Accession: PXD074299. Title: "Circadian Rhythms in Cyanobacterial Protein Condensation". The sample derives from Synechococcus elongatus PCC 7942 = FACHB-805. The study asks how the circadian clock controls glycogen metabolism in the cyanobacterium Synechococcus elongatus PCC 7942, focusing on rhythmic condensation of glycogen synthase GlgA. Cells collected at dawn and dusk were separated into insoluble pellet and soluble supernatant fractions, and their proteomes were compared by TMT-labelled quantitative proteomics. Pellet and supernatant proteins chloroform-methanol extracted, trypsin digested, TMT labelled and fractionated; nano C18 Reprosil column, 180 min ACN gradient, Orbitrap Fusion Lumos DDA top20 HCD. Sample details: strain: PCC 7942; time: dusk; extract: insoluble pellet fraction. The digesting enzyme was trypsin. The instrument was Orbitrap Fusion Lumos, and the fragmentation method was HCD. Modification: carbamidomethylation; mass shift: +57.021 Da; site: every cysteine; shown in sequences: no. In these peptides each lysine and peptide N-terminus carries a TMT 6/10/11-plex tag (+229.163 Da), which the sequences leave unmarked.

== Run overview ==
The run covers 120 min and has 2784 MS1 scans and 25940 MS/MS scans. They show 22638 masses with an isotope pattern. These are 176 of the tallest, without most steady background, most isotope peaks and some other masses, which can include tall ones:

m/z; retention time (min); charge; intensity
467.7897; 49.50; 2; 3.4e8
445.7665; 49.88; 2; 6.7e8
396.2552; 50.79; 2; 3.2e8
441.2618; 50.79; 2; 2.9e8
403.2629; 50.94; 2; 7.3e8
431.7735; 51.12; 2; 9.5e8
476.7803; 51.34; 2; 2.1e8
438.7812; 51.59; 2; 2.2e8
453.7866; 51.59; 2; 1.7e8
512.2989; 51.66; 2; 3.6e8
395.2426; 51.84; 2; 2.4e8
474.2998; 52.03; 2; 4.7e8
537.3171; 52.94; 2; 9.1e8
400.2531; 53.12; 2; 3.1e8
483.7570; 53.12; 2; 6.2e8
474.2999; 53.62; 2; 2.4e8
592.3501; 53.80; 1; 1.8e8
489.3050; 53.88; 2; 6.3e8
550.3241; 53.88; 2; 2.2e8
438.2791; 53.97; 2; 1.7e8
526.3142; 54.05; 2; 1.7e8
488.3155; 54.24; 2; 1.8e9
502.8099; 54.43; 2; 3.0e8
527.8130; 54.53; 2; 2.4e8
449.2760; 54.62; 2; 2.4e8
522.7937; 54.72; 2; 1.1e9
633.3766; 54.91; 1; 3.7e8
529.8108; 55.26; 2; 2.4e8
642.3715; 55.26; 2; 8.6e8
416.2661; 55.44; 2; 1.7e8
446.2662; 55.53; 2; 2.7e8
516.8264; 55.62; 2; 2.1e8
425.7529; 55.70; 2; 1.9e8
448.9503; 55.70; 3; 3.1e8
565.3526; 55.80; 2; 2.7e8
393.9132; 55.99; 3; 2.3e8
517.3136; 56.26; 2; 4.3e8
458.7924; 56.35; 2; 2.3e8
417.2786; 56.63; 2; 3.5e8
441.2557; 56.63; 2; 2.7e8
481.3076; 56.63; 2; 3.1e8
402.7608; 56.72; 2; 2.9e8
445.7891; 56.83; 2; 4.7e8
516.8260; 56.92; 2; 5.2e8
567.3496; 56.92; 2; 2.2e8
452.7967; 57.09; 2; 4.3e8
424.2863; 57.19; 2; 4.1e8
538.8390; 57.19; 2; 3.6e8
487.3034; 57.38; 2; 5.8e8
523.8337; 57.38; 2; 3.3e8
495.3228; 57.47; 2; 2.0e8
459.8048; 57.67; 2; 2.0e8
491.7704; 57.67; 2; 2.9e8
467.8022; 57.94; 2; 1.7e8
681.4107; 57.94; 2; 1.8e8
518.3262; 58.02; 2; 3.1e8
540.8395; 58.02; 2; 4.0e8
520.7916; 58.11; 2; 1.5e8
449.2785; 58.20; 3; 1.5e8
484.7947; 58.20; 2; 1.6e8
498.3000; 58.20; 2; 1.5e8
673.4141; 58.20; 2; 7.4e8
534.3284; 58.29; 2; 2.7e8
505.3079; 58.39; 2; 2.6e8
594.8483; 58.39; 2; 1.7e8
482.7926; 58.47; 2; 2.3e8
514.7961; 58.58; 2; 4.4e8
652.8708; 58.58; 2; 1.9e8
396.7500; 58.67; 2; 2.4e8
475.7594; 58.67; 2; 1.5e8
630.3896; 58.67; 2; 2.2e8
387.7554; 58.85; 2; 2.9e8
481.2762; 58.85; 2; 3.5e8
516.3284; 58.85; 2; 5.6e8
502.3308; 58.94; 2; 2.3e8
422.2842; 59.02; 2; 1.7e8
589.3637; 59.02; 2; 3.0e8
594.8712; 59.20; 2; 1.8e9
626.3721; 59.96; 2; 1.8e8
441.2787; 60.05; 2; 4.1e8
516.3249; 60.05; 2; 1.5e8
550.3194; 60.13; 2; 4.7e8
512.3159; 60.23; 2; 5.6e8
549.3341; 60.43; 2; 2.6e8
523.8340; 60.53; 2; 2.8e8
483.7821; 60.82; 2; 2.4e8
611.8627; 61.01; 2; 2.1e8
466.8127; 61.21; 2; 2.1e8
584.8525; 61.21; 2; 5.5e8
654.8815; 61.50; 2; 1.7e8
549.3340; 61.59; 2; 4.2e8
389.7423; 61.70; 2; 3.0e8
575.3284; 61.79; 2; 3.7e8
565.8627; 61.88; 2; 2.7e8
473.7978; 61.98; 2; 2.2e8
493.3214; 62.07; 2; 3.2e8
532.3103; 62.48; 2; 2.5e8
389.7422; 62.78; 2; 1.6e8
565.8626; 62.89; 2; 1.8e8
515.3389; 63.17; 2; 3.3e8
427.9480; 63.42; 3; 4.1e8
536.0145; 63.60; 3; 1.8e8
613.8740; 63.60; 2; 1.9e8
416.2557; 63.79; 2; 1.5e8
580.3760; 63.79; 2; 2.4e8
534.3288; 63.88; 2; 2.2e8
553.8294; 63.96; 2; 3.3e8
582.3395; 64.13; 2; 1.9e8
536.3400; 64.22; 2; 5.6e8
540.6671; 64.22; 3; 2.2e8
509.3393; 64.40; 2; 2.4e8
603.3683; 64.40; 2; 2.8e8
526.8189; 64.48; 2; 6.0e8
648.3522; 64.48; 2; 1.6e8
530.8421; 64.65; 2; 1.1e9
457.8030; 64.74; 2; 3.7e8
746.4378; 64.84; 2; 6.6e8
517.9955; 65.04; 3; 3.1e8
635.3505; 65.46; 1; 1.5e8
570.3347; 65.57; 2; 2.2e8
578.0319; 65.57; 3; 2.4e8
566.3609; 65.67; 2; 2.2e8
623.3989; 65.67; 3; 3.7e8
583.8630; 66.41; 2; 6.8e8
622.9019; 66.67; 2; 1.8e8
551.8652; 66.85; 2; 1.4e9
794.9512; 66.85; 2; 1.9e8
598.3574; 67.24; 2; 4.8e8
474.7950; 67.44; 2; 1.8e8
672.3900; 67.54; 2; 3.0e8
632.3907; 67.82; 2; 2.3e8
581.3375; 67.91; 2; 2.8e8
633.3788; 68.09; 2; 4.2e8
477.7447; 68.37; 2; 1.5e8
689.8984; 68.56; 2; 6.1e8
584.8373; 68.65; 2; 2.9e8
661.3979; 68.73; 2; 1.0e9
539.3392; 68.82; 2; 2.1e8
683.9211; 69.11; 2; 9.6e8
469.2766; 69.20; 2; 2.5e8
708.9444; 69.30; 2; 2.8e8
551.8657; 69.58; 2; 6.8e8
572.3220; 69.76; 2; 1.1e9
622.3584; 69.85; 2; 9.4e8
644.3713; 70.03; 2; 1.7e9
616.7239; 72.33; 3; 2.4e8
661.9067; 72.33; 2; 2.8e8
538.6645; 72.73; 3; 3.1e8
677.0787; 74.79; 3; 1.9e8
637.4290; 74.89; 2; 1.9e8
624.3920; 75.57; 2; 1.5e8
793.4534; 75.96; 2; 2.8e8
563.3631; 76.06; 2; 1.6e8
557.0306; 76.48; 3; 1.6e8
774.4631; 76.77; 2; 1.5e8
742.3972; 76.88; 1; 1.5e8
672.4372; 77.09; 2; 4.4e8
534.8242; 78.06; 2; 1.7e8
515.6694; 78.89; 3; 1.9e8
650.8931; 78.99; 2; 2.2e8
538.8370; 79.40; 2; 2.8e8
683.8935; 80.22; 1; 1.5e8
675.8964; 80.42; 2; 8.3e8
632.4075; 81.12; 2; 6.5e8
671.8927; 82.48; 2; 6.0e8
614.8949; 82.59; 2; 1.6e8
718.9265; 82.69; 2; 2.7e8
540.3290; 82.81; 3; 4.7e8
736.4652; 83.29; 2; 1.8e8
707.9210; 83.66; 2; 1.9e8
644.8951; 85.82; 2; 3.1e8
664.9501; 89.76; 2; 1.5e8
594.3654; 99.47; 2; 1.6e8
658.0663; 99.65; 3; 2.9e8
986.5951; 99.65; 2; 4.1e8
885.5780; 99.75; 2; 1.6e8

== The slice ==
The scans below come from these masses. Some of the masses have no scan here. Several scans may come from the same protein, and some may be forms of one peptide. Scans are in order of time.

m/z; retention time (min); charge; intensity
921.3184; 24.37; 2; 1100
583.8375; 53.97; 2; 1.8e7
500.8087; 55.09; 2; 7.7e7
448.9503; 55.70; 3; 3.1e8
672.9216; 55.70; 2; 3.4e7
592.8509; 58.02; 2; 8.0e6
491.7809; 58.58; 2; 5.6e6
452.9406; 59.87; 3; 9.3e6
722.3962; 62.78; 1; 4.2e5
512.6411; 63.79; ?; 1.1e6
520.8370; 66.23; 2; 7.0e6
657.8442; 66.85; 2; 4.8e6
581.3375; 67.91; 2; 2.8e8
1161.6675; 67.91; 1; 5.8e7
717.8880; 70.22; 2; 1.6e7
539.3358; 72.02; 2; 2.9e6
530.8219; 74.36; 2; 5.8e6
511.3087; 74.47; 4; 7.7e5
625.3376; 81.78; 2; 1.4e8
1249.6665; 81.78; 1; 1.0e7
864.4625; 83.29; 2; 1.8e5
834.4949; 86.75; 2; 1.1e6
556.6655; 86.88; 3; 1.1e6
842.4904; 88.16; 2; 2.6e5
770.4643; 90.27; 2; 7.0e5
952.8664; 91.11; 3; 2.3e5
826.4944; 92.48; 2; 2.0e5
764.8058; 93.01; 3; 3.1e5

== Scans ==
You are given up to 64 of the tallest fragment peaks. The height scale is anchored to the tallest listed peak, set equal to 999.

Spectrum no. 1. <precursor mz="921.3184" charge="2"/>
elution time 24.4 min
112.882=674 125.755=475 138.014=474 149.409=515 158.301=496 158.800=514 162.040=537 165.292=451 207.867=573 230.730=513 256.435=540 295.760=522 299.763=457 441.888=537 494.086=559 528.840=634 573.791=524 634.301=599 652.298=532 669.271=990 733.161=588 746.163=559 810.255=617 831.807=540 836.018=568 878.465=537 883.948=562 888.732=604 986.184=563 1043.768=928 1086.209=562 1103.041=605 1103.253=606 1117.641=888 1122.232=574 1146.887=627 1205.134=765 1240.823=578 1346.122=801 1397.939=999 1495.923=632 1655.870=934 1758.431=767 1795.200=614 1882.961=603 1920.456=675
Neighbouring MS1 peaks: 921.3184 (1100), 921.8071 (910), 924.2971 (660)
Assignments: none
What it could be: no reliable match

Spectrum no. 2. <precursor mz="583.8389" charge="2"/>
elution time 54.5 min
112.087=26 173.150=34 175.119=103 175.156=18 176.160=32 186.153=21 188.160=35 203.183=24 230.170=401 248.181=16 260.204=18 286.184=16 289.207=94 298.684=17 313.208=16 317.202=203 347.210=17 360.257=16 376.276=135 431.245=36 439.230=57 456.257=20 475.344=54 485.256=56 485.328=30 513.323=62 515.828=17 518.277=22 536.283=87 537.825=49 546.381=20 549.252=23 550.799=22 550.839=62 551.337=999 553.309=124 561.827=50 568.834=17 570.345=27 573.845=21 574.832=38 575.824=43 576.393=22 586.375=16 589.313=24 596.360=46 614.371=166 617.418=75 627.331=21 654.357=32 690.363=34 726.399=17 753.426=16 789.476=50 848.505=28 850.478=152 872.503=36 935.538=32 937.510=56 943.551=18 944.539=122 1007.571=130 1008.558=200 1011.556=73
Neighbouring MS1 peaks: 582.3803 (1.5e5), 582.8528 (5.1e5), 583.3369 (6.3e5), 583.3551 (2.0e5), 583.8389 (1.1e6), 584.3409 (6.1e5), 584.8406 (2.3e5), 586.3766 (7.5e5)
Assignments:
m/z 230.170: whole tag
m/z 317.202: b_1
m/z 614.371: b_4
m/z 850.478: y_8
m/z 553.309: y_5
m/z 175.119: y_1
m/z 289.207: a_1
m/z 536.283: y_5-NH3
m/z 513.323: b_3
m/z 439.230: y_4-NH3
m/z 596.360: b_4-H2O
m/z 574.832: parent-H2O++
m/z 654.357: y_6
m/z 485.328: a_3
m/z 112.087: immonium R-NH3
m/z 456.257: y_4
m/z 586.375: a_4
m/z 753.426: y_7
What it could be:
  SPVTPPPSR (0.99)
Apparently also in the isolation window: M(ox)GDAAVK, charge 2, m/z 583.34; its peaks: y_1 376.276, y_2 475.344, y_3 546.381, b_3 549.252, y_4 617.418, y_6 789.476

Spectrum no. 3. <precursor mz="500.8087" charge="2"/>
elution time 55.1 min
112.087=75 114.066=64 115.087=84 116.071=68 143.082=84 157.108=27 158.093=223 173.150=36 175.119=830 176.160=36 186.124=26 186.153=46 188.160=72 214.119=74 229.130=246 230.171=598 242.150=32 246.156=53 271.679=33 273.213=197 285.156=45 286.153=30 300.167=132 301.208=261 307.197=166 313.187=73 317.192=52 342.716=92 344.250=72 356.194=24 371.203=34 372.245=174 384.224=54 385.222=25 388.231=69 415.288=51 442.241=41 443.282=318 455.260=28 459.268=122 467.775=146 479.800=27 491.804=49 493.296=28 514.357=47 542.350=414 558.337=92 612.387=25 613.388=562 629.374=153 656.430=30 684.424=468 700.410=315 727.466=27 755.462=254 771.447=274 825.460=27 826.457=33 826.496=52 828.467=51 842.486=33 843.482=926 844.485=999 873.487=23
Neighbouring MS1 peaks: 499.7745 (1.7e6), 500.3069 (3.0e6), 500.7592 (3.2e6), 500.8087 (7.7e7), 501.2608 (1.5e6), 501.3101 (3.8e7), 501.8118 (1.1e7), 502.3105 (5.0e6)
Assignments:
m/z 175.119: y_1
m/z 230.171: whole tag
m/z 613.388: b_5
m/z 684.424: b_6
m/z 542.350: b_4
m/z 443.282: b_3
m/z 700.410: y_8
m/z 301.208: b_1
m/z 755.462: b_7
m/z 229.130: y_2-NH3
m/z 158.093: y_1-NH3
m/z 273.213: a_1
m/z 372.245: b_2
m/z 629.374: y_7
m/z 300.167: y_3-NH3
m/z 459.268: y_5
m/z 558.337: y_6
m/z 115.087: int(AA-CO)
m/z 143.082: int(AA)
m/z 112.087: immonium R-NH3
m/z 214.119: int(AAA)
m/z 313.187: int(AAVA)
m/z 344.250: a_2
m/z 388.231: y_4
m/z 246.156: y_2
m/z 826.496: b_8
m/z 317.192: y_3
m/z 415.288: a_3
m/z 491.804: parent-H2O++
m/z 514.357: a_4
m/z 285.156: int(AAAA)
m/z 442.241: y_5-NH3
m/z 371.203: y_4-NH3
m/z 242.150: int(AAV)
m/z 656.430: a_6
m/z 727.466: a_7
m/z 157.108: y_1-H2O
What it could be:
  AAAVAAAAR (0.99)

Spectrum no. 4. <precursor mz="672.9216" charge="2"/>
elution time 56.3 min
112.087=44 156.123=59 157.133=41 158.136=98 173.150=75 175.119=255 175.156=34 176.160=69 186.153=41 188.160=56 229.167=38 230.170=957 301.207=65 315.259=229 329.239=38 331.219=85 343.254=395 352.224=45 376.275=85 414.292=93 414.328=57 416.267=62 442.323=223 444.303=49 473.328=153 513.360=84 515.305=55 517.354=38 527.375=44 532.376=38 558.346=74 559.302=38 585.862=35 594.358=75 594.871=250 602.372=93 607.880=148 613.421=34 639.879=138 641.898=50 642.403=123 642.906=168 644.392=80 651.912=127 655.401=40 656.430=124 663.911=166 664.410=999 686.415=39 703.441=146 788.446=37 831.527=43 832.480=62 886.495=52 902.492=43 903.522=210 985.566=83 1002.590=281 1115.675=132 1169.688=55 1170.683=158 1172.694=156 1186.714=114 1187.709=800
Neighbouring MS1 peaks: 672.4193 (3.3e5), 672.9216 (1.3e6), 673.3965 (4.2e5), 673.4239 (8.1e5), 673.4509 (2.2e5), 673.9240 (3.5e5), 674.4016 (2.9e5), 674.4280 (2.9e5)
Assignments:
m/z 664.410: parent-NH3++
m/z 230.170: whole tag
m/z 343.254: b_1
m/z 1002.590: y_7
m/z 175.119: y_1
m/z 315.259: a_1
m/z 442.323: b_2
m/z 903.522: y_6
m/z 663.911: parent-H2O++
m/z 703.441: y_4
m/z 642.403: b_4
m/z 513.360: b_3
m/z 985.566: y_7-NH3
m/z 832.480: y_5
m/z 414.328: a_2
m/z 886.495: y_6-NH3
m/z 352.224: y_4++
m/z 112.087: immonium R-NH3
m/z 686.415: y_4-NH3
m/z 532.376: y_2
m/z 585.862: b_7++
What it could be:
  LVAEGNKR (0.99)

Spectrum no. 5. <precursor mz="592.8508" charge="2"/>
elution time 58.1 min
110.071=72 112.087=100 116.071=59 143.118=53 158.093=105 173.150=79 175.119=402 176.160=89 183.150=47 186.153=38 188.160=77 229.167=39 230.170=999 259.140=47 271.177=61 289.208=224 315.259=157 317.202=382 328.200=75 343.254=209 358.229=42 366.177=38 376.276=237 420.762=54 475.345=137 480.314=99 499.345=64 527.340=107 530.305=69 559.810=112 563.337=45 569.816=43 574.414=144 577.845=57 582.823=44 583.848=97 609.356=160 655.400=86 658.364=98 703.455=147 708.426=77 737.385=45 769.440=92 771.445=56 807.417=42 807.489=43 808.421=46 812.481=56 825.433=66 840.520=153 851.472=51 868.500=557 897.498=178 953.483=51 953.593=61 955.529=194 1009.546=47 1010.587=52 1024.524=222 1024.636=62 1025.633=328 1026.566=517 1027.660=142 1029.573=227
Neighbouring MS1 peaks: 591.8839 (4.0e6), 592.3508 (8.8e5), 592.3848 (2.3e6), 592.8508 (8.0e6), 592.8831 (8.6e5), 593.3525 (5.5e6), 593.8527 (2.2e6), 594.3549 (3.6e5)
Assignments:
m/z 230.170: whole tag
m/z 868.500: y_9
m/z 175.119: y_1
m/z 317.202: b_1
m/z 289.208: a_1
m/z 897.498: b_8
m/z 527.340: b_3
m/z 158.093: y_1-NH3
m/z 112.087: immonium R-NH3
m/z 658.364: y_7
m/z 583.848: parent-H2O++
m/z 769.440: b_6
m/z 655.400: b_4
m/z 328.200: y_3-NH3
m/z 530.305: y_6
m/z 499.345: a_3
m/z 271.177: y_2-NH3
m/z 771.445: y_8
m/z 1010.587: b_9
m/z 851.472: y_9-NH3
What it could be:
  SPIQGGAGIR (0.99)

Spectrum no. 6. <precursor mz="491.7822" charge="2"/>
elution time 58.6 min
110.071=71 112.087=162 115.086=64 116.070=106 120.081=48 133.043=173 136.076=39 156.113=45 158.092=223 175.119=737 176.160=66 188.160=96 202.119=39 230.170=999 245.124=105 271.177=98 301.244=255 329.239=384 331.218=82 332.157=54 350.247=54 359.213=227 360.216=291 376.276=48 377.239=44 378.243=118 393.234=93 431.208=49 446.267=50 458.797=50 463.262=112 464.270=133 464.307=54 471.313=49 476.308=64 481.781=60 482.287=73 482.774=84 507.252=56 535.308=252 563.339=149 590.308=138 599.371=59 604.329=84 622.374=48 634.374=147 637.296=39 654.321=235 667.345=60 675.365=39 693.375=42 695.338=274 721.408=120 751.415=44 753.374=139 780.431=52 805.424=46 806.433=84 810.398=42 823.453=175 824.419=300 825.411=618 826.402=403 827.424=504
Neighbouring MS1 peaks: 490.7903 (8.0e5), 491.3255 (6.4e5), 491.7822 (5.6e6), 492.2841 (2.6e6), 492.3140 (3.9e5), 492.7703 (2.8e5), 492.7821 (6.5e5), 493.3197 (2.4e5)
Assignments:
m/z 230.170: whole tag
m/z 175.119: y_1
m/z 329.239: b_1
m/z 301.244: a_1
m/z 654.321: y_6
m/z 158.092: y_1-NH3
m/z 112.087: immonium R-NH3
m/z 563.339: b_3
m/z 634.374: b_4
m/z 721.408: b_5
m/z 245.124: y_2-NH3
m/z 482.774: parent-H2O++
m/z 476.308: b_2
m/z 507.252: y_5
m/z 332.157: y_3-NH3
m/z 120.081: immonium F
m/z 637.296: y_6-NH3
What it could be:
  VFSASSR (0.90)

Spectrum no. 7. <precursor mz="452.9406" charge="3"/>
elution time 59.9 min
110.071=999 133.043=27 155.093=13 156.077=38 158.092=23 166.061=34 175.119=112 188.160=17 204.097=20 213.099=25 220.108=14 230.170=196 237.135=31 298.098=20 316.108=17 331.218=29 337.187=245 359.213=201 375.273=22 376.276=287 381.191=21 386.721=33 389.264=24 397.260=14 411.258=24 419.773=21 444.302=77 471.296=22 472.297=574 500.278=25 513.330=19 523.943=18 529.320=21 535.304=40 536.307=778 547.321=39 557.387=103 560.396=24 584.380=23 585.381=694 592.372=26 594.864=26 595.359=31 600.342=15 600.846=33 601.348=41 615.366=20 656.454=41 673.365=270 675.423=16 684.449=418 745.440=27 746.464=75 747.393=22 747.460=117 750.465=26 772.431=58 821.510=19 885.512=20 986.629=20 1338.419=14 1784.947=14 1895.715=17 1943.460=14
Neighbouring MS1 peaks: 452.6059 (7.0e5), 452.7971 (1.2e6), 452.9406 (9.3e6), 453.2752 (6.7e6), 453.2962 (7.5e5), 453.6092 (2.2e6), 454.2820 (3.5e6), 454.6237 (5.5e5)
Assignments:
m/z 110.071: immonium H
m/z 536.307: y_2
m/z 585.381: b_3
m/z 472.297: b_2
m/z 684.449: b_4
m/z 376.276: y_1
m/z 673.365: y_3
m/z 337.187: y_3++
m/z 359.213: b_1
m/z 230.170: whole tag
m/z 557.387: a_3
m/z 444.302: a_2
m/z 772.431: y_4
m/z 656.454: a_4
m/z 386.721: y_4++
m/z 237.135: int(VH)
m/z 331.218: a_1
m/z 133.043: immonium C(cam)
m/z 411.258: b_5++
m/z 885.512: y_5
m/z 298.098: int(HC)
m/z 821.510: b_5
What it could be:
  ELIVHCK (0.99)

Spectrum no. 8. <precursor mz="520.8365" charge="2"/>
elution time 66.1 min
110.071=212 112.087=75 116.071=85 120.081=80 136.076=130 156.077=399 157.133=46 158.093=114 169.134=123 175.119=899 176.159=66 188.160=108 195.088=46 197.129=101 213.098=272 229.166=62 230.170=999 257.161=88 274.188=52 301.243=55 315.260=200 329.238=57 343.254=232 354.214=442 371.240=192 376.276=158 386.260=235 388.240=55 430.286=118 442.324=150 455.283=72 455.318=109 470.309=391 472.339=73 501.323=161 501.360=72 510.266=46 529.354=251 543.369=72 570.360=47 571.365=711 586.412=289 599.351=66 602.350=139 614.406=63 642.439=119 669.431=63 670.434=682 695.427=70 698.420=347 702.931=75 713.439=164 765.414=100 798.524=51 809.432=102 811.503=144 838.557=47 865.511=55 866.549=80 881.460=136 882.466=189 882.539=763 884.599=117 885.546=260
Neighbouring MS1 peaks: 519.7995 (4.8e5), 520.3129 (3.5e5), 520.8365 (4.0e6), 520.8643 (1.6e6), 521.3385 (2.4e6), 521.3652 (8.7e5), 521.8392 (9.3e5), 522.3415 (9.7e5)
Assignments:
m/z 230.170: whole tag
m/z 175.119: y_1
m/z 571.365: b_3
m/z 670.434: b_4
m/z 354.214: y_3-NH3
m/z 470.309: y_4
m/z 698.420: y_6
m/z 343.254: b_1
m/z 315.260: a_1
m/z 371.240: y_3
m/z 442.324: b_2
m/z 642.439: a_4
m/z 158.093: y_1-NH3
m/z 257.161: y_2-NH3
m/z 866.549: b_6
m/z 112.087: immonium R-NH3
m/z 543.369: a_3
m/z 599.351: y_5
m/z 274.188: y_2
m/z 838.557: a_6
What it could be:
  IVEVPVR (0.99)

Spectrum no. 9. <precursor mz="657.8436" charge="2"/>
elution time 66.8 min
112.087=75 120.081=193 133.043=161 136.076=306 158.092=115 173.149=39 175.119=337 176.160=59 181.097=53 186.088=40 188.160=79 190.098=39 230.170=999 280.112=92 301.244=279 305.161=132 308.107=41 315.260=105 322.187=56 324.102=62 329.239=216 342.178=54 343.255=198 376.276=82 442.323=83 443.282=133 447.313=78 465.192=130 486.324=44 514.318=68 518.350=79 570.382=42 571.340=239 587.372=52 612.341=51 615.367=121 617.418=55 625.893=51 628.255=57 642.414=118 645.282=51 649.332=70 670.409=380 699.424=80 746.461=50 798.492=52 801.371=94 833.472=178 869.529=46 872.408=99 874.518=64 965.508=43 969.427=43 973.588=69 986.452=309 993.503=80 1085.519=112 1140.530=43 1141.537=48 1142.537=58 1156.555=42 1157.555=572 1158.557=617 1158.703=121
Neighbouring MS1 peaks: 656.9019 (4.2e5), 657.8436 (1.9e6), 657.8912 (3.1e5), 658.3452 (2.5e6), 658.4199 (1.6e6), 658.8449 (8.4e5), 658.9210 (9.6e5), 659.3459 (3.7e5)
Assignments:
m/z 230.170: whole tag
m/z 670.409: b_5
m/z 175.119: y_1
m/z 986.452: y_8
m/z 136.076: immonium Y
m/z 301.244: a_1
m/z 571.340: b_4
m/z 329.239: b_1
m/z 120.081: immonium F
m/z 833.472: b_6
m/z 133.043: immonium C(cam)
m/z 443.282: b_2
m/z 305.161: y_2-NH3
m/z 465.192: y_3-NH3
m/z 642.414: a_5
m/z 158.092: y_1-NH3
m/z 872.408: y_7
m/z 801.371: y_6
m/z 280.112: int(CF-CO)
m/z 993.503: b_7
m/z 112.087: immonium R-NH3
m/z 649.332: parent-NH3++
m/z 514.318: b_3
m/z 324.102: int(YC)
m/z 628.255: y_4-NH3
m/z 322.187: y_2
m/z 342.178: int(NAGV)
m/z 645.282: y_4
m/z 486.324: a_3
m/z 965.508: a_7
m/z 969.427: y_8-NH3
m/z 308.107: int(CF)
m/z 186.088: int(NA)
What it could be:
  VNAGVYCFR (0.99)
Apparently also in the isolation window: LVQEVAAK, charge 2, m/z 658.42; its peaks: y_1 376.276, b_2 442.323, y_2 447.313, y_3 518.350, b_3 570.382, y_4 617.418, b_4 699.424, y_5 746.461, b_5 798.492, b_6 869.529, y_6 874.518, y_7 973.588

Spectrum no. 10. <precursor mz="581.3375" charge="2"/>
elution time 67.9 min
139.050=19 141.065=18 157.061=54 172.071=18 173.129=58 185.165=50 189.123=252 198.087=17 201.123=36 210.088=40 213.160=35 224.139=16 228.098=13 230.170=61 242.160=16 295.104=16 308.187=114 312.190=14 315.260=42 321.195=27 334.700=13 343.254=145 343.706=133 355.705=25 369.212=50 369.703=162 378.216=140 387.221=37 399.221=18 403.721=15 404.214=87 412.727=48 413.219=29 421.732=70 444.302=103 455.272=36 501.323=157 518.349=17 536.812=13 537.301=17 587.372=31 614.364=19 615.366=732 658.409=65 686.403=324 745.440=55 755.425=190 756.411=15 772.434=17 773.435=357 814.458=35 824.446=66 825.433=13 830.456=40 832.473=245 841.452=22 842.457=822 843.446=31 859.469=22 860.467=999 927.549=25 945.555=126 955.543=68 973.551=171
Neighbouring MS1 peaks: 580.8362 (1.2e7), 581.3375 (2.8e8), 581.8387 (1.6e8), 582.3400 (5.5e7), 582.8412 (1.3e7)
Assignments:
m/z 860.467: b_7
m/z 842.457: b_7-H2O
m/z 615.366: b_4
m/z 773.435: b_6
m/z 686.403: b_5
m/z 189.123: y_2
m/z 832.473: a_7
m/z 755.425: b_6-H2O
m/z 973.551: b_8
m/z 501.323: b_3
m/z 343.254: b_1
m/z 945.555: a_8
m/z 444.302: b_2
m/z 955.543: b_8-H2O
m/z 658.409: a_5
m/z 230.170: whole tag
m/z 173.129: int(SI-CO)
m/z 745.440: a_6
m/z 185.165: int(IV-CO)
m/z 315.260: a_1
m/z 387.221: int(SSIV)
m/z 201.123: int(SI)
m/z 213.160: int(IV)
m/z 843.446: b_7-NH3
m/z 587.372: a_4
m/z 172.071: int(GN)
m/z 756.411: b_6-NH3
What it could be:
  ITGNASSIVA (0.99)

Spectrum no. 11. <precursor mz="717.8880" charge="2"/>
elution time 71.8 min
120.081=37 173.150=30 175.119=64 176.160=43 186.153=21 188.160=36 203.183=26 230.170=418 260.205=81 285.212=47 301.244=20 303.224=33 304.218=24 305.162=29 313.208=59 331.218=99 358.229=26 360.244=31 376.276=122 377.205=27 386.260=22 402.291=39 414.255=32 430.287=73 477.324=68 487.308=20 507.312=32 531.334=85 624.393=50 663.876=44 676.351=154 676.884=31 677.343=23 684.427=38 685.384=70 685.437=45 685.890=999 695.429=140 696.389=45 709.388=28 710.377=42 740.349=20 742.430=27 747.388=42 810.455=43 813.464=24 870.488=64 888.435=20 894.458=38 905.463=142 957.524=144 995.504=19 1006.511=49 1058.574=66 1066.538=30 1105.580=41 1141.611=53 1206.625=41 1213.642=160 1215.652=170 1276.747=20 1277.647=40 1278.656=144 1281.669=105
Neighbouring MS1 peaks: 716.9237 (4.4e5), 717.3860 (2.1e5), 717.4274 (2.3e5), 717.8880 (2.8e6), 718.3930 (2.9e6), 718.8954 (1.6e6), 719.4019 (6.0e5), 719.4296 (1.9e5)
Assignments:
m/z 685.890: parent-CH4SO++
m/z 230.170: whole tag
m/z 676.351: b_4-CH4SO
m/z 957.524: y_6
m/z 695.429: y_4
m/z 376.276: y_1
m/z 477.324: y_2
m/z 1058.574: y_7
m/z 624.393: y_3
m/z 810.455: y_5
m/z 747.388: b_5-CH4SO
m/z 894.458: b_6-CH4SO
m/z 120.081: immonium F
m/z 414.255: b_2-CH4SO
m/z 377.205: b_1
m/z 677.343: b_4-CH4SO isotope
m/z 740.349: b_4
m/z 995.504: b_7-CH4SO
What it could be:
  M(ox)TFDAFTK (0.99)

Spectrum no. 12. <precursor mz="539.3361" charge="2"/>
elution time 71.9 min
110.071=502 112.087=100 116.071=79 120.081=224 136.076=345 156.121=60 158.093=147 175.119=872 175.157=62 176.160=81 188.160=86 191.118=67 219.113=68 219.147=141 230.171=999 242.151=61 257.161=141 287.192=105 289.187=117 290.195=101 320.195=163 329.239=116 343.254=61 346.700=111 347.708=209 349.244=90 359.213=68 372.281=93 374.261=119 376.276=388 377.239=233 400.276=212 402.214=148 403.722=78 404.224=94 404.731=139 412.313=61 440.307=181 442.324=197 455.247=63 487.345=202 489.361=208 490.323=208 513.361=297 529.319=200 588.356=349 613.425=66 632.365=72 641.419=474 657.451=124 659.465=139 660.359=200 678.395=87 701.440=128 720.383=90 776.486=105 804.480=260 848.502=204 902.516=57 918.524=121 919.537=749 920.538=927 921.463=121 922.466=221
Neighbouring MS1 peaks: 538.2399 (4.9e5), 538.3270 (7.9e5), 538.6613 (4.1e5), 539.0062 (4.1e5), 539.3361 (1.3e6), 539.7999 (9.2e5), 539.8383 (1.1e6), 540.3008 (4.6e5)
Assignments:
m/z 230.171: whole tag
m/z 175.119: y_1
m/z 641.419: b_4
m/z 136.076: immonium Y
m/z 513.361: b_3
m/z 804.480: b_5
m/z 400.276: b_2
m/z 158.093: y_1-NH3
m/z 257.161: y_2-NH3
m/z 776.486: a_5
m/z 287.192: b_1
m/z 112.087: immonium R-NH3
m/z 372.281: a_2
m/z 678.395: y_5
m/z 613.425: a_4
What it could be:
  GILQYVR (0.99)

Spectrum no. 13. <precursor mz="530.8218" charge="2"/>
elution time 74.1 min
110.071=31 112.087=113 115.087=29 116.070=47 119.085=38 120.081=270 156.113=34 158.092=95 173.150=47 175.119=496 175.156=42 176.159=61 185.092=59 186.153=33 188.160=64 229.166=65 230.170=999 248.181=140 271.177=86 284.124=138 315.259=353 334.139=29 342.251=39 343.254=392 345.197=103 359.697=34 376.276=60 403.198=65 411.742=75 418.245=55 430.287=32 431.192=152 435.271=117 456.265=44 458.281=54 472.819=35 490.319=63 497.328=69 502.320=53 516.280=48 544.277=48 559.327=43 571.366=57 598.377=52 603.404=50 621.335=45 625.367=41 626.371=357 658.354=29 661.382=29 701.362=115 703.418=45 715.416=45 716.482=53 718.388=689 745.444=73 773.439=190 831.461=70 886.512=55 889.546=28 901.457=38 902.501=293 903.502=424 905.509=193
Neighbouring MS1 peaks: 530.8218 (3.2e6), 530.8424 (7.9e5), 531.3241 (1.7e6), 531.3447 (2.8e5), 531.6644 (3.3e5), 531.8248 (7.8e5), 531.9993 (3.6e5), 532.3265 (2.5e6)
Assignments:
m/z 230.170: whole tag
m/z 175.119: y_1
m/z 773.439: b_5
m/z 112.087: immonium R-NH3
m/z 158.092: y_1-NH3
m/z 271.177: y_2-NH3
m/z 745.444: a_5
m/z 571.366: b_3
m/z 458.281: b_2
m/z 430.287: a_2
What it could be:
  EVLMALR (0.90)
Apparently also in the isolation window: LPGEFLR, charge 2, m/z 530.82; its peaks: y_3 435.271, b_3 497.328, y_5 621.335, b_4 626.371, y_6 718.388, b_6 886.512

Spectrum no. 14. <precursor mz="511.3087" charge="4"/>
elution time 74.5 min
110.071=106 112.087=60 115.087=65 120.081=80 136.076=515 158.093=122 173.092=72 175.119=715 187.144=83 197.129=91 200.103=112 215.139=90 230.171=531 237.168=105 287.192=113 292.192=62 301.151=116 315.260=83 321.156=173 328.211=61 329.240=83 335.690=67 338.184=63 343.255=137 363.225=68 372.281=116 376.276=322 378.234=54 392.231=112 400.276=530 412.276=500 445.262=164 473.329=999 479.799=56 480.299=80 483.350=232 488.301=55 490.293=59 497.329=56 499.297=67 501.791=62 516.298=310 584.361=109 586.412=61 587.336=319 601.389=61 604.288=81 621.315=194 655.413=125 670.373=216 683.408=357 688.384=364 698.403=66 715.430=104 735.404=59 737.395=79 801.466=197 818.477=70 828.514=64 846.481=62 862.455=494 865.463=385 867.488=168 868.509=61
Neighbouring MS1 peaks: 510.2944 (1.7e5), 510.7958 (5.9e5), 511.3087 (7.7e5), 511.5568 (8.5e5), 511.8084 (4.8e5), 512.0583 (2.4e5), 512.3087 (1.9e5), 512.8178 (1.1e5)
Assignments:
m/z 473.329: y_2
m/z 230.171: whole tag
m/z 688.384: b_6
m/z 376.276: y_1
m/z 587.336: b_5
m/z 516.298: b_4
m/z 670.373: b_6-H2O
m/z 801.466: b_7
m/z 445.262: b_3
m/z 301.151: int(TAQ)
m/z 200.103: int(GAA)
m/z 584.361: y_3-NH3
m/z 237.168: y_2++
m/z 715.430: y_4
m/z 698.403: y_4-NH3
m/z 828.514: y_5
m/z 601.389: y_3
m/z 488.301: a_4
What it could be:
  SGAAATLLTAQLNQPK (0.90)

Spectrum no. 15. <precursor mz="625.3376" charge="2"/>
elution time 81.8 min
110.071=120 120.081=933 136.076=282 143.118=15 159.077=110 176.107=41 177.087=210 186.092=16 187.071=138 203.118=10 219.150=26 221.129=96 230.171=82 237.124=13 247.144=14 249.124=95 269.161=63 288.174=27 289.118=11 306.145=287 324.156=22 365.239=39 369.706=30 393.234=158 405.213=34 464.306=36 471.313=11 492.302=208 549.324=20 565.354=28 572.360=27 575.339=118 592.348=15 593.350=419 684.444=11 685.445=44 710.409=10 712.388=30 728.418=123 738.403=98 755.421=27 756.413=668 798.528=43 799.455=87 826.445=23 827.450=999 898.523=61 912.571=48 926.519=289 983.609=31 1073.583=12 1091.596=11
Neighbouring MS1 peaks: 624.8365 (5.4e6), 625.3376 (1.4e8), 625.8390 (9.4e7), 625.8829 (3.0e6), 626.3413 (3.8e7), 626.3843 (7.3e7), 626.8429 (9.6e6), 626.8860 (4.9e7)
Assignments:
m/z 827.450: b_5
m/z 120.081: immonium F
m/z 756.413: b_4
m/z 593.350: b_3
m/z 926.519: b_6
m/z 306.145: y_3-H2O
m/z 136.076: immonium Y
m/z 177.087: y_2
m/z 492.302: b_2
m/z 393.234: b_1
m/z 728.418: a_4
m/z 575.339: b_3-H2O
m/z 159.077: y_2-H2O
m/z 738.403: b_4-H2O
m/z 221.129: int(FT-CO)
m/z 249.124: int(FT)
m/z 799.455: a_5
m/z 230.171: whole tag
m/z 898.523: a_6
m/z 365.239: a_1
m/z 464.306: a_2
m/z 405.213: y_4-H2O
m/z 565.354: a_3
m/z 219.150: int(VF-CO)
m/z 324.156: y_3
m/z 247.144: int(VF)
m/z 1073.583: b_7
What it could be:
  YVTYAVFTG (0.99)

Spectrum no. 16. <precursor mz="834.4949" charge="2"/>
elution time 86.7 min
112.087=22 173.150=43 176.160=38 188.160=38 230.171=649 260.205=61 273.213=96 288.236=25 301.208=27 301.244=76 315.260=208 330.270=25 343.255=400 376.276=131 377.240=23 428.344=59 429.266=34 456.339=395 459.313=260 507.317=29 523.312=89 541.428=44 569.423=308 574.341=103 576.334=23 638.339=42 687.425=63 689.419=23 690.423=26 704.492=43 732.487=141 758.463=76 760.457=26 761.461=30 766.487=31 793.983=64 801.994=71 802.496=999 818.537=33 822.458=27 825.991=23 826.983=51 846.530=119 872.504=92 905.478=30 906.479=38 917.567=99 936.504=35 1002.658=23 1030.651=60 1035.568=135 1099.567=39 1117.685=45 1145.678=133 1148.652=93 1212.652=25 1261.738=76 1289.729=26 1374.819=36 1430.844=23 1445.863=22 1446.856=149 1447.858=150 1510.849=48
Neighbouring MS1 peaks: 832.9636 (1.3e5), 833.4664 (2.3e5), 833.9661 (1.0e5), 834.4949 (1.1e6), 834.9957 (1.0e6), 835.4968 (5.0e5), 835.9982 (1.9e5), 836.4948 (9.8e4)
Assignments:
m/z 802.496: parent-CH4SO++
m/z 230.171: whole tag
m/z 343.255: b_1
m/z 456.339: b_2
m/z 569.423: b_3
m/z 459.313: y_2-CH4SO
m/z 315.260: a_1
m/z 732.487: b_4
m/z 1035.568: y_7-CH4SO
m/z 1145.678: b_8
m/z 376.276: y_1
m/z 846.530: b_5
m/z 574.341: y_3-CH4SO
m/z 917.567: b_6
m/z 1148.652: y_8-CH4SO
m/z 872.504: y_6-CH4SO
m/z 523.312: y_2
m/z 758.463: y_5-CH4SO
m/z 1261.738: y_9-CH4SO
m/z 687.425: y_4-CH4SO
m/z 1030.651: b_7
m/z 428.344: a_2
m/z 1117.685: a_8
m/z 541.428: a_3
m/z 704.492: a_4
m/z 638.339: y_3
m/z 1099.567: y_7
m/z 936.504: y_6
m/z 818.537: a_5
m/z 822.458: y_5
m/z 1212.652: y_8
m/z 1002.658: a_7
What it could be:
  LLLYNALDM(ox)K (0.99)

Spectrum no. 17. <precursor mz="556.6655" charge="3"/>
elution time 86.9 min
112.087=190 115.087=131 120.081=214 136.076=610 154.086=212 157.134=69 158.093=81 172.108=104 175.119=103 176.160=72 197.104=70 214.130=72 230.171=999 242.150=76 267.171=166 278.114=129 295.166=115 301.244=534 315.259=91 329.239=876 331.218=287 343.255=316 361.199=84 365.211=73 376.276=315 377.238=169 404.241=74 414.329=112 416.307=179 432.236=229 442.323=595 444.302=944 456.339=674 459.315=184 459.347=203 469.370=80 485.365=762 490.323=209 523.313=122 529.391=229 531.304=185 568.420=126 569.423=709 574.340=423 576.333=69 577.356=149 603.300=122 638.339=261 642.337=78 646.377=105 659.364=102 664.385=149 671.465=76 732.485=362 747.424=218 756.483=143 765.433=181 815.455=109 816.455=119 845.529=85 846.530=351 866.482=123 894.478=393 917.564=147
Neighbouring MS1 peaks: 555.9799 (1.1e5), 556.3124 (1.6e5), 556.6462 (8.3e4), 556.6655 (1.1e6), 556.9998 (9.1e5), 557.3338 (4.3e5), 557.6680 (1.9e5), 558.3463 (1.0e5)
Same neutral mass as scan 16, in a different charge state and at about the same time. Shared peaks include scan 16's b_2, b_3, b_4, b_5, b_6, y_1, y_2 and y_3.
Assignments:
m/z 230.171: whole tag
m/z 569.423: b_3
m/z 456.339: b_2
m/z 136.076: immonium Y
m/z 574.340: y_3-CH4SO
m/z 732.485: b_4
m/z 846.530: b_5
m/z 343.255: b_1
m/z 376.276: y_1
m/z 638.339: y_3
m/z 459.315: y_2-CH4SO
m/z 917.564: b_6
m/z 523.313: y_2
m/z 315.259: a_1
What it could be:
  LLLYNALDM(ox)K (0.99)

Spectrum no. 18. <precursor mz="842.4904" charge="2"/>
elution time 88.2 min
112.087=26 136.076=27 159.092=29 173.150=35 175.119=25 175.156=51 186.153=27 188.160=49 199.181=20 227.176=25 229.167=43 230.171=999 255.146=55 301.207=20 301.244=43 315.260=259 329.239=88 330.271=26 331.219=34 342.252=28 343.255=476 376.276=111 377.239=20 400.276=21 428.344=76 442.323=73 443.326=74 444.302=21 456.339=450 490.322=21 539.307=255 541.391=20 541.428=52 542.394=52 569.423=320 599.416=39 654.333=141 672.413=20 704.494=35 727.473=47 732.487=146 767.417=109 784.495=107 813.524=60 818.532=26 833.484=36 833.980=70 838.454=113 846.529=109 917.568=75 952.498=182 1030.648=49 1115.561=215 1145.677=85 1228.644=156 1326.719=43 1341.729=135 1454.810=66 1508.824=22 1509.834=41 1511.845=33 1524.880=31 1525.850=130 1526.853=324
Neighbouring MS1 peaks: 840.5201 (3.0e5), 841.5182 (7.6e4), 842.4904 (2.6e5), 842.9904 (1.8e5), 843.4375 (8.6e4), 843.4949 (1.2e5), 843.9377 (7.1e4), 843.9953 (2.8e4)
Against scan 16, the neutral mass is about 15.99 Da heavier. Recurring here: that scan's b_2, b_3, b_4, b_5, b_6, b_7, b_8 and y_1. Shifted by that mass: scan 16's y_2 to 539.307, y_3 to 654.333, y_5 to 838.454, y_6 to 952.498, y_7 to 1115.561.
Assignments:
m/z 230.171: whole tag
m/z 343.255: b_1
m/z 456.339: b_2
m/z 569.423: b_3
m/z 315.260: a_1
m/z 539.307: y_2
m/z 1115.561: y_7
m/z 952.498: y_6
m/z 1228.644: y_8
m/z 732.487: b_4
m/z 654.333: y_3
m/z 1341.729: y_9
m/z 838.454: y_5
m/z 376.276: y_1
m/z 767.417: y_4
m/z 846.529: b_5
m/z 1145.677: b_8
m/z 428.344: a_2
m/z 917.568: b_6
m/z 833.980: parent-NH3++
m/z 541.428: a_3
m/z 1030.648: b_7
m/z 833.484: parent-H2O++
m/z 704.494: a_4
m/z 136.076: immonium Y
m/z 818.532: a_5
m/z 227.176: int(LL)
m/z 199.181: int(LL-CO)
What it could be:
  LLLYNALDM(diox)K (0.90)

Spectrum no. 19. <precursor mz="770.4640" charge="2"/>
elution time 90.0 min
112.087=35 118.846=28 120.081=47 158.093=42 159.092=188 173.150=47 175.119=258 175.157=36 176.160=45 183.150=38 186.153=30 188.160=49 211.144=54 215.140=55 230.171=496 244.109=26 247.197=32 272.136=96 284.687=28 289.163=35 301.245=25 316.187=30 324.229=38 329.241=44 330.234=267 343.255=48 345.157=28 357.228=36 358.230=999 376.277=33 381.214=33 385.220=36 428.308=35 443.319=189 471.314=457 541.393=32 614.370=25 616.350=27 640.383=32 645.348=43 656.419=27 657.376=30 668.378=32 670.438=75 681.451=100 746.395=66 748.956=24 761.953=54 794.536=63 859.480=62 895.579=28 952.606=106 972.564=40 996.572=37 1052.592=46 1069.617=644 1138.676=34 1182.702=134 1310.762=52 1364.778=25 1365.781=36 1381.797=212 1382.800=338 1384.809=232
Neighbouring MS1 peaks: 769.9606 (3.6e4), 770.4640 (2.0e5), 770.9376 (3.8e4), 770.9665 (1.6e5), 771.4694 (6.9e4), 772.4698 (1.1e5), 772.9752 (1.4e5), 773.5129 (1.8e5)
Assignments:
m/z 358.230: b_1
m/z 1069.617: y_9
m/z 230.171: whole tag
m/z 471.314: b_2
m/z 330.234: a_1
m/z 175.119: y_1
m/z 443.319: a_2
m/z 159.092: immonium W
m/z 1182.702: y_10
m/z 952.606: b_7
m/z 681.451: b_4
m/z 272.136: y_2-NH3
m/z 746.395: y_6
m/z 794.536: b_5
m/z 859.480: y_7
m/z 215.140: int(LT)
m/z 761.953: parent-NH3++
m/z 211.144: int(IP)
m/z 1052.592: y_9-NH3
m/z 645.348: y_5
m/z 158.093: y_1-NH3
m/z 972.564: y_8
m/z 324.229: int(IPL)
m/z 183.150: int(IP-CO)
m/z 385.220: y_3-NH3
m/z 112.087: immonium R-NH3
m/z 289.163: y_2
m/z 1138.676: b_8
m/z 668.378: int(PLLTGW)
m/z 345.157: int(TGW)
m/z 895.579: b_6
m/z 244.109: int(GW)
What it could be:
  QIPLLTGWINR (0.99)

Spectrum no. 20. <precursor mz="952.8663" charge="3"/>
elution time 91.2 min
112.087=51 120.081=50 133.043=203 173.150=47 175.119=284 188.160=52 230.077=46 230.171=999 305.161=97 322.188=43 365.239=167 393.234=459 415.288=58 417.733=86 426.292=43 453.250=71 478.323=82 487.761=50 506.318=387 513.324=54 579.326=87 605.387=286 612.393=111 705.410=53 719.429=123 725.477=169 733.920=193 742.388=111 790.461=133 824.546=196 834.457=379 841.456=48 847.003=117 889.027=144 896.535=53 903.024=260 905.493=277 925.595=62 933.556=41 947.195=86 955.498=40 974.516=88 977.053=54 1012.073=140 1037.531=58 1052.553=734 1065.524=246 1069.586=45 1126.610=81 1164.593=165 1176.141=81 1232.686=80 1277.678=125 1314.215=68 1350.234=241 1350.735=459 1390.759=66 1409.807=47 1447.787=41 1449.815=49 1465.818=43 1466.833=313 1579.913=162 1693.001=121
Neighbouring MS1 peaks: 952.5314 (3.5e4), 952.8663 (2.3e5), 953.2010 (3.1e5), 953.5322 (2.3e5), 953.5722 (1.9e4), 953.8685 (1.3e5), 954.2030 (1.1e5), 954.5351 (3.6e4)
Assignments:
m/z 230.171: whole tag
m/z 1052.553: y_9
m/z 393.234: b_1
m/z 506.318: b_2
m/z 834.457: b_5
m/z 1466.833: y_11
m/z 605.387: b_3
m/z 175.119: y_1
m/z 905.493: b_6
m/z 903.024: b_12++
m/z 1065.524: b_7
m/z 133.043: immonium C(cam)
m/z 733.920: y_11++
m/z 365.239: a_1
m/z 1164.593: b_8
m/z 1579.913: y_12
m/z 1012.073: y_16++
m/z 790.461: y_12++
m/z 1277.678: b_9
m/z 719.429: b_4
m/z 1693.001: y_13
m/z 847.003: y_13++
m/z 742.388: y_6
m/z 305.161: y_2-NH3
m/z 579.326: y_5
m/z 947.195: parent-NH3+++
m/z 478.323: a_2
m/z 1126.610: y_18++
m/z 1176.141: y_19++
m/z 1232.686: y_20++
m/z 1390.759: b_10
m/z 1037.531: a_7
m/z 415.288: int(GK)
m/z 705.410: y_10++
m/z 896.535: y_14++
m/z 112.087: immonium R-NH3
m/z 120.081: immonium F
m/z 1449.815: y_11-NH3
m/z 841.456: y_7
m/z 1409.807: y_10
m/z 230.077: int(ND)
m/z 1069.586: y_17++
m/z 322.188: y_2
m/z 1447.787: b_11
m/z 955.498: y_8
What it could be:
  YLVNDACVLLGKPNVYGSIFR (0.99)

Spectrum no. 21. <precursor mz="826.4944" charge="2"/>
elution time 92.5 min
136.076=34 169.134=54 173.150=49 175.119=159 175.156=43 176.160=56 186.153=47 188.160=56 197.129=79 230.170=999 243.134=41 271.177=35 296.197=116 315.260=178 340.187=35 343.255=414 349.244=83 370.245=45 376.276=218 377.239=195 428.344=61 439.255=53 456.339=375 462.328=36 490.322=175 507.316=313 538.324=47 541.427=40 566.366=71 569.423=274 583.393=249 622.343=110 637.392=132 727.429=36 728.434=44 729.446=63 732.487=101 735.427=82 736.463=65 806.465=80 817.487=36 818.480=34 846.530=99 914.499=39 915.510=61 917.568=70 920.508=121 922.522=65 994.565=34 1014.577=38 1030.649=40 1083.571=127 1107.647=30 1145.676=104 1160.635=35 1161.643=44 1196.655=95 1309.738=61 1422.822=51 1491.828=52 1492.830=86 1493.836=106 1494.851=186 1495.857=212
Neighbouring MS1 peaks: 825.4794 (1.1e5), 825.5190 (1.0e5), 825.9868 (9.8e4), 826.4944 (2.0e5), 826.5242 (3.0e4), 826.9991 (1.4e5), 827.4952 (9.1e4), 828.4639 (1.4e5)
Compared with scan 17, this peptide measures about 16.00 Da lighter. The peaks in common include scan 17's b_1, b_2, b_3, b_4, b_5, b_6 and y_1. Shifted by that mass: that scan's y_2 to 507.316, y_3 to 622.343.
Assignments:
m/z 230.170: whole tag
m/z 343.255: b_1
m/z 456.339: b_2
m/z 507.316: y_2
m/z 569.423: b_3
m/z 376.276: y_1
m/z 315.260: a_1
m/z 1083.571: y_7
m/z 920.508: y_6
m/z 622.343: y_3
m/z 1145.676: b_8
m/z 732.487: b_4
m/z 846.530: b_5
m/z 1196.655: y_8
m/z 735.427: y_4
m/z 806.465: y_5
m/z 917.568: b_6
m/z 428.344: a_2
m/z 1309.738: y_9
m/z 1030.649: b_7
m/z 541.427: a_3
m/z 817.487: parent-H2O++
m/z 136.076: immonium Y
What it could be:
  LLLYNALDMK (0.99)

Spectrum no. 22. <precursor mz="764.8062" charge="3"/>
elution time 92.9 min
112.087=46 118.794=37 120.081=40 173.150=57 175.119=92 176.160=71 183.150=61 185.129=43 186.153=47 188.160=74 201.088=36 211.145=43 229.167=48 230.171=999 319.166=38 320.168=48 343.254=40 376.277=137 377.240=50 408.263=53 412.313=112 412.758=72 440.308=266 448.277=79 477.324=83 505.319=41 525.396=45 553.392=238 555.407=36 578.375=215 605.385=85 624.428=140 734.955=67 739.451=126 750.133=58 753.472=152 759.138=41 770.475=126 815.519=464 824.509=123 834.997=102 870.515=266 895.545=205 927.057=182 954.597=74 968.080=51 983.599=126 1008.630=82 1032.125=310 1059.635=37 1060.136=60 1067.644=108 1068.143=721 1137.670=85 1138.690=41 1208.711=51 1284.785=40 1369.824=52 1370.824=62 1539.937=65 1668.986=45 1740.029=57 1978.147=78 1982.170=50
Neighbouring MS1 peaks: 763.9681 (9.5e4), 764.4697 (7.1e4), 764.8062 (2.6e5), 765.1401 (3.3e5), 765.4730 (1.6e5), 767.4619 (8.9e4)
Assignments:
m/z 230.171: whole tag
m/z 815.519: y_5
m/z 440.308: b_2
m/z 870.515: y_14++
m/z 553.392: b_3
m/z 578.375: y_8++
m/z 895.545: b_7
m/z 927.057: y_15++
m/z 753.472: b_5
m/z 624.428: b_4
m/z 376.277: y_1
m/z 983.599: y_16++
m/z 739.451: b_12++
m/z 770.475: y_12++
m/z 824.509: b_6
m/z 412.313: a_2
m/z 834.997: y_13++
m/z 605.385: y_3
m/z 1137.670: b_9
m/z 477.324: y_2
m/z 1008.630: b_8
m/z 954.597: y_6-NH3
m/z 734.955: y_11++
m/z 1539.937: y_12
m/z 183.150: int(PI-CO)
m/z 1740.029: y_14
m/z 408.263: y_5++
m/z 1208.711: b_10
m/z 112.087: immonium R-NH3
m/z 1668.986: y_13
m/z 525.396: a_3
m/z 185.129: int(LA)
m/z 211.145: int(PI)
m/z 759.138: parent-NH3+++
m/z 1138.690: b_9 isotope
m/z 1284.785: y_9
m/z 201.088: int(AE)
What it could be:
  PLLAEAAIEALRPIQTK (0.99)

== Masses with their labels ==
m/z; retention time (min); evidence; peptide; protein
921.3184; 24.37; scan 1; unknown; -
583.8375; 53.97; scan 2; SPVTPPPSR; N-acetylmuramoyl-L-alanine amidase (Q31KM9)
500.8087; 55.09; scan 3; AAAVAAAAR; nblB
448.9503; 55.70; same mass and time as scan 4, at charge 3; LVAEGNKR; cpcB1 (or a close relative)
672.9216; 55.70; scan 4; LVAEGNKR; cpcB1 (or a close relative)
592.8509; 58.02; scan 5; SPIQGGAGIR; N-acetylmuramoyl-L-alanine amidase (Q31KM9)
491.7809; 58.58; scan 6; VFSASSR; mreB
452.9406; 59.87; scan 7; ELIVHCK; Rhodanese-like (Q31RX9)
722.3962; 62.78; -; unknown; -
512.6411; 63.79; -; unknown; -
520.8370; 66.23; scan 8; IVEVPVR; Probable glycosyltransferase (Q8KPR8)
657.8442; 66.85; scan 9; VNAGVYCFR; glmU
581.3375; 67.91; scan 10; ITGNASSIVA; cpcB1 (or a close relative)
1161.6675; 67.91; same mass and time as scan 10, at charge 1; ITGNASSIVA; cpcB1 (or a close relative)
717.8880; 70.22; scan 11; M(ox)TFDAFTK; cpcB1 (or a close relative)
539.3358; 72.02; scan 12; GILQYVR; N-acetylmuramoyl-L-alanine amidase (Q31KM9)
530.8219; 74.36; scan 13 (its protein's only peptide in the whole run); EVLMALR; cofH (rests on one peptide)
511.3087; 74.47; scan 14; SGAAATLLTAQLNQPK; glmU
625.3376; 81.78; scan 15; YVTYAVFTG; cpcB1 (or a close relative)
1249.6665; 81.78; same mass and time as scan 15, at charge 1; YVTYAVFTG; cpcB1 (or a close relative)
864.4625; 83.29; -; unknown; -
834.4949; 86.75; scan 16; LLLYNALDM(ox)K; Rhodanese-like (Q31RX9)
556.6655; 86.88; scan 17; LLLYNALDM(ox)K; Rhodanese-like (Q31RX9)
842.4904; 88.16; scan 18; LLLYNALDM(diox)K; Rhodanese-like (Q31RX9)
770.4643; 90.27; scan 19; QIPLLTGWINR; Probable glycosyltransferase (Q8KPR8)
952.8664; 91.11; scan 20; YLVNDACVLLGKPNVYGSIFR; Rhodanese-like (Q31RX9)
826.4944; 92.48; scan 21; LLLYNALDMK; Rhodanese-like (Q31RX9)
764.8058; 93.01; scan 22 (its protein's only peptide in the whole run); PLLAEAAIEALRPIQTK; trpS (rests on one peptide)

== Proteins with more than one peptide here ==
- Scans 2, 5 and 12: 3 peptides of N-acetylmuramoyl-L-alanine amidase (Synpcc7942_2360, Q31KM9). These scans cover residues 75-84, 143-151 and 336-342 of its 344 residues.
- Scans 4, 10, 11 and 15: 4 peptides of C-phycocyanin beta subunit (cpcB1, P06539). These scans cover residues 1-8, 31-38, 45-54 and 93-101 of its 173 residues. Each could also come from a close relative.
- Scans 7, 16, 17, 18, 20 and 21: 3 peptides of Rhodanese-like (Synpcc7942_0158, Q31RX9). These scans cover residues 143-163, 231-240 and 345-351 of its 391 residues.
- Scans 8 and 19: 2 peptides of Probable glycosyltransferase (SEE0026, Q8KPR8). These scans cover residues 198-208 and 435-441 of its 476 residues.
- Scans 9 and 14: 2 peptides of Bifunctional protein GlmU (glmU, Q31RJ9). These scans cover residues 122-137 and 169-177 of its 452 residues.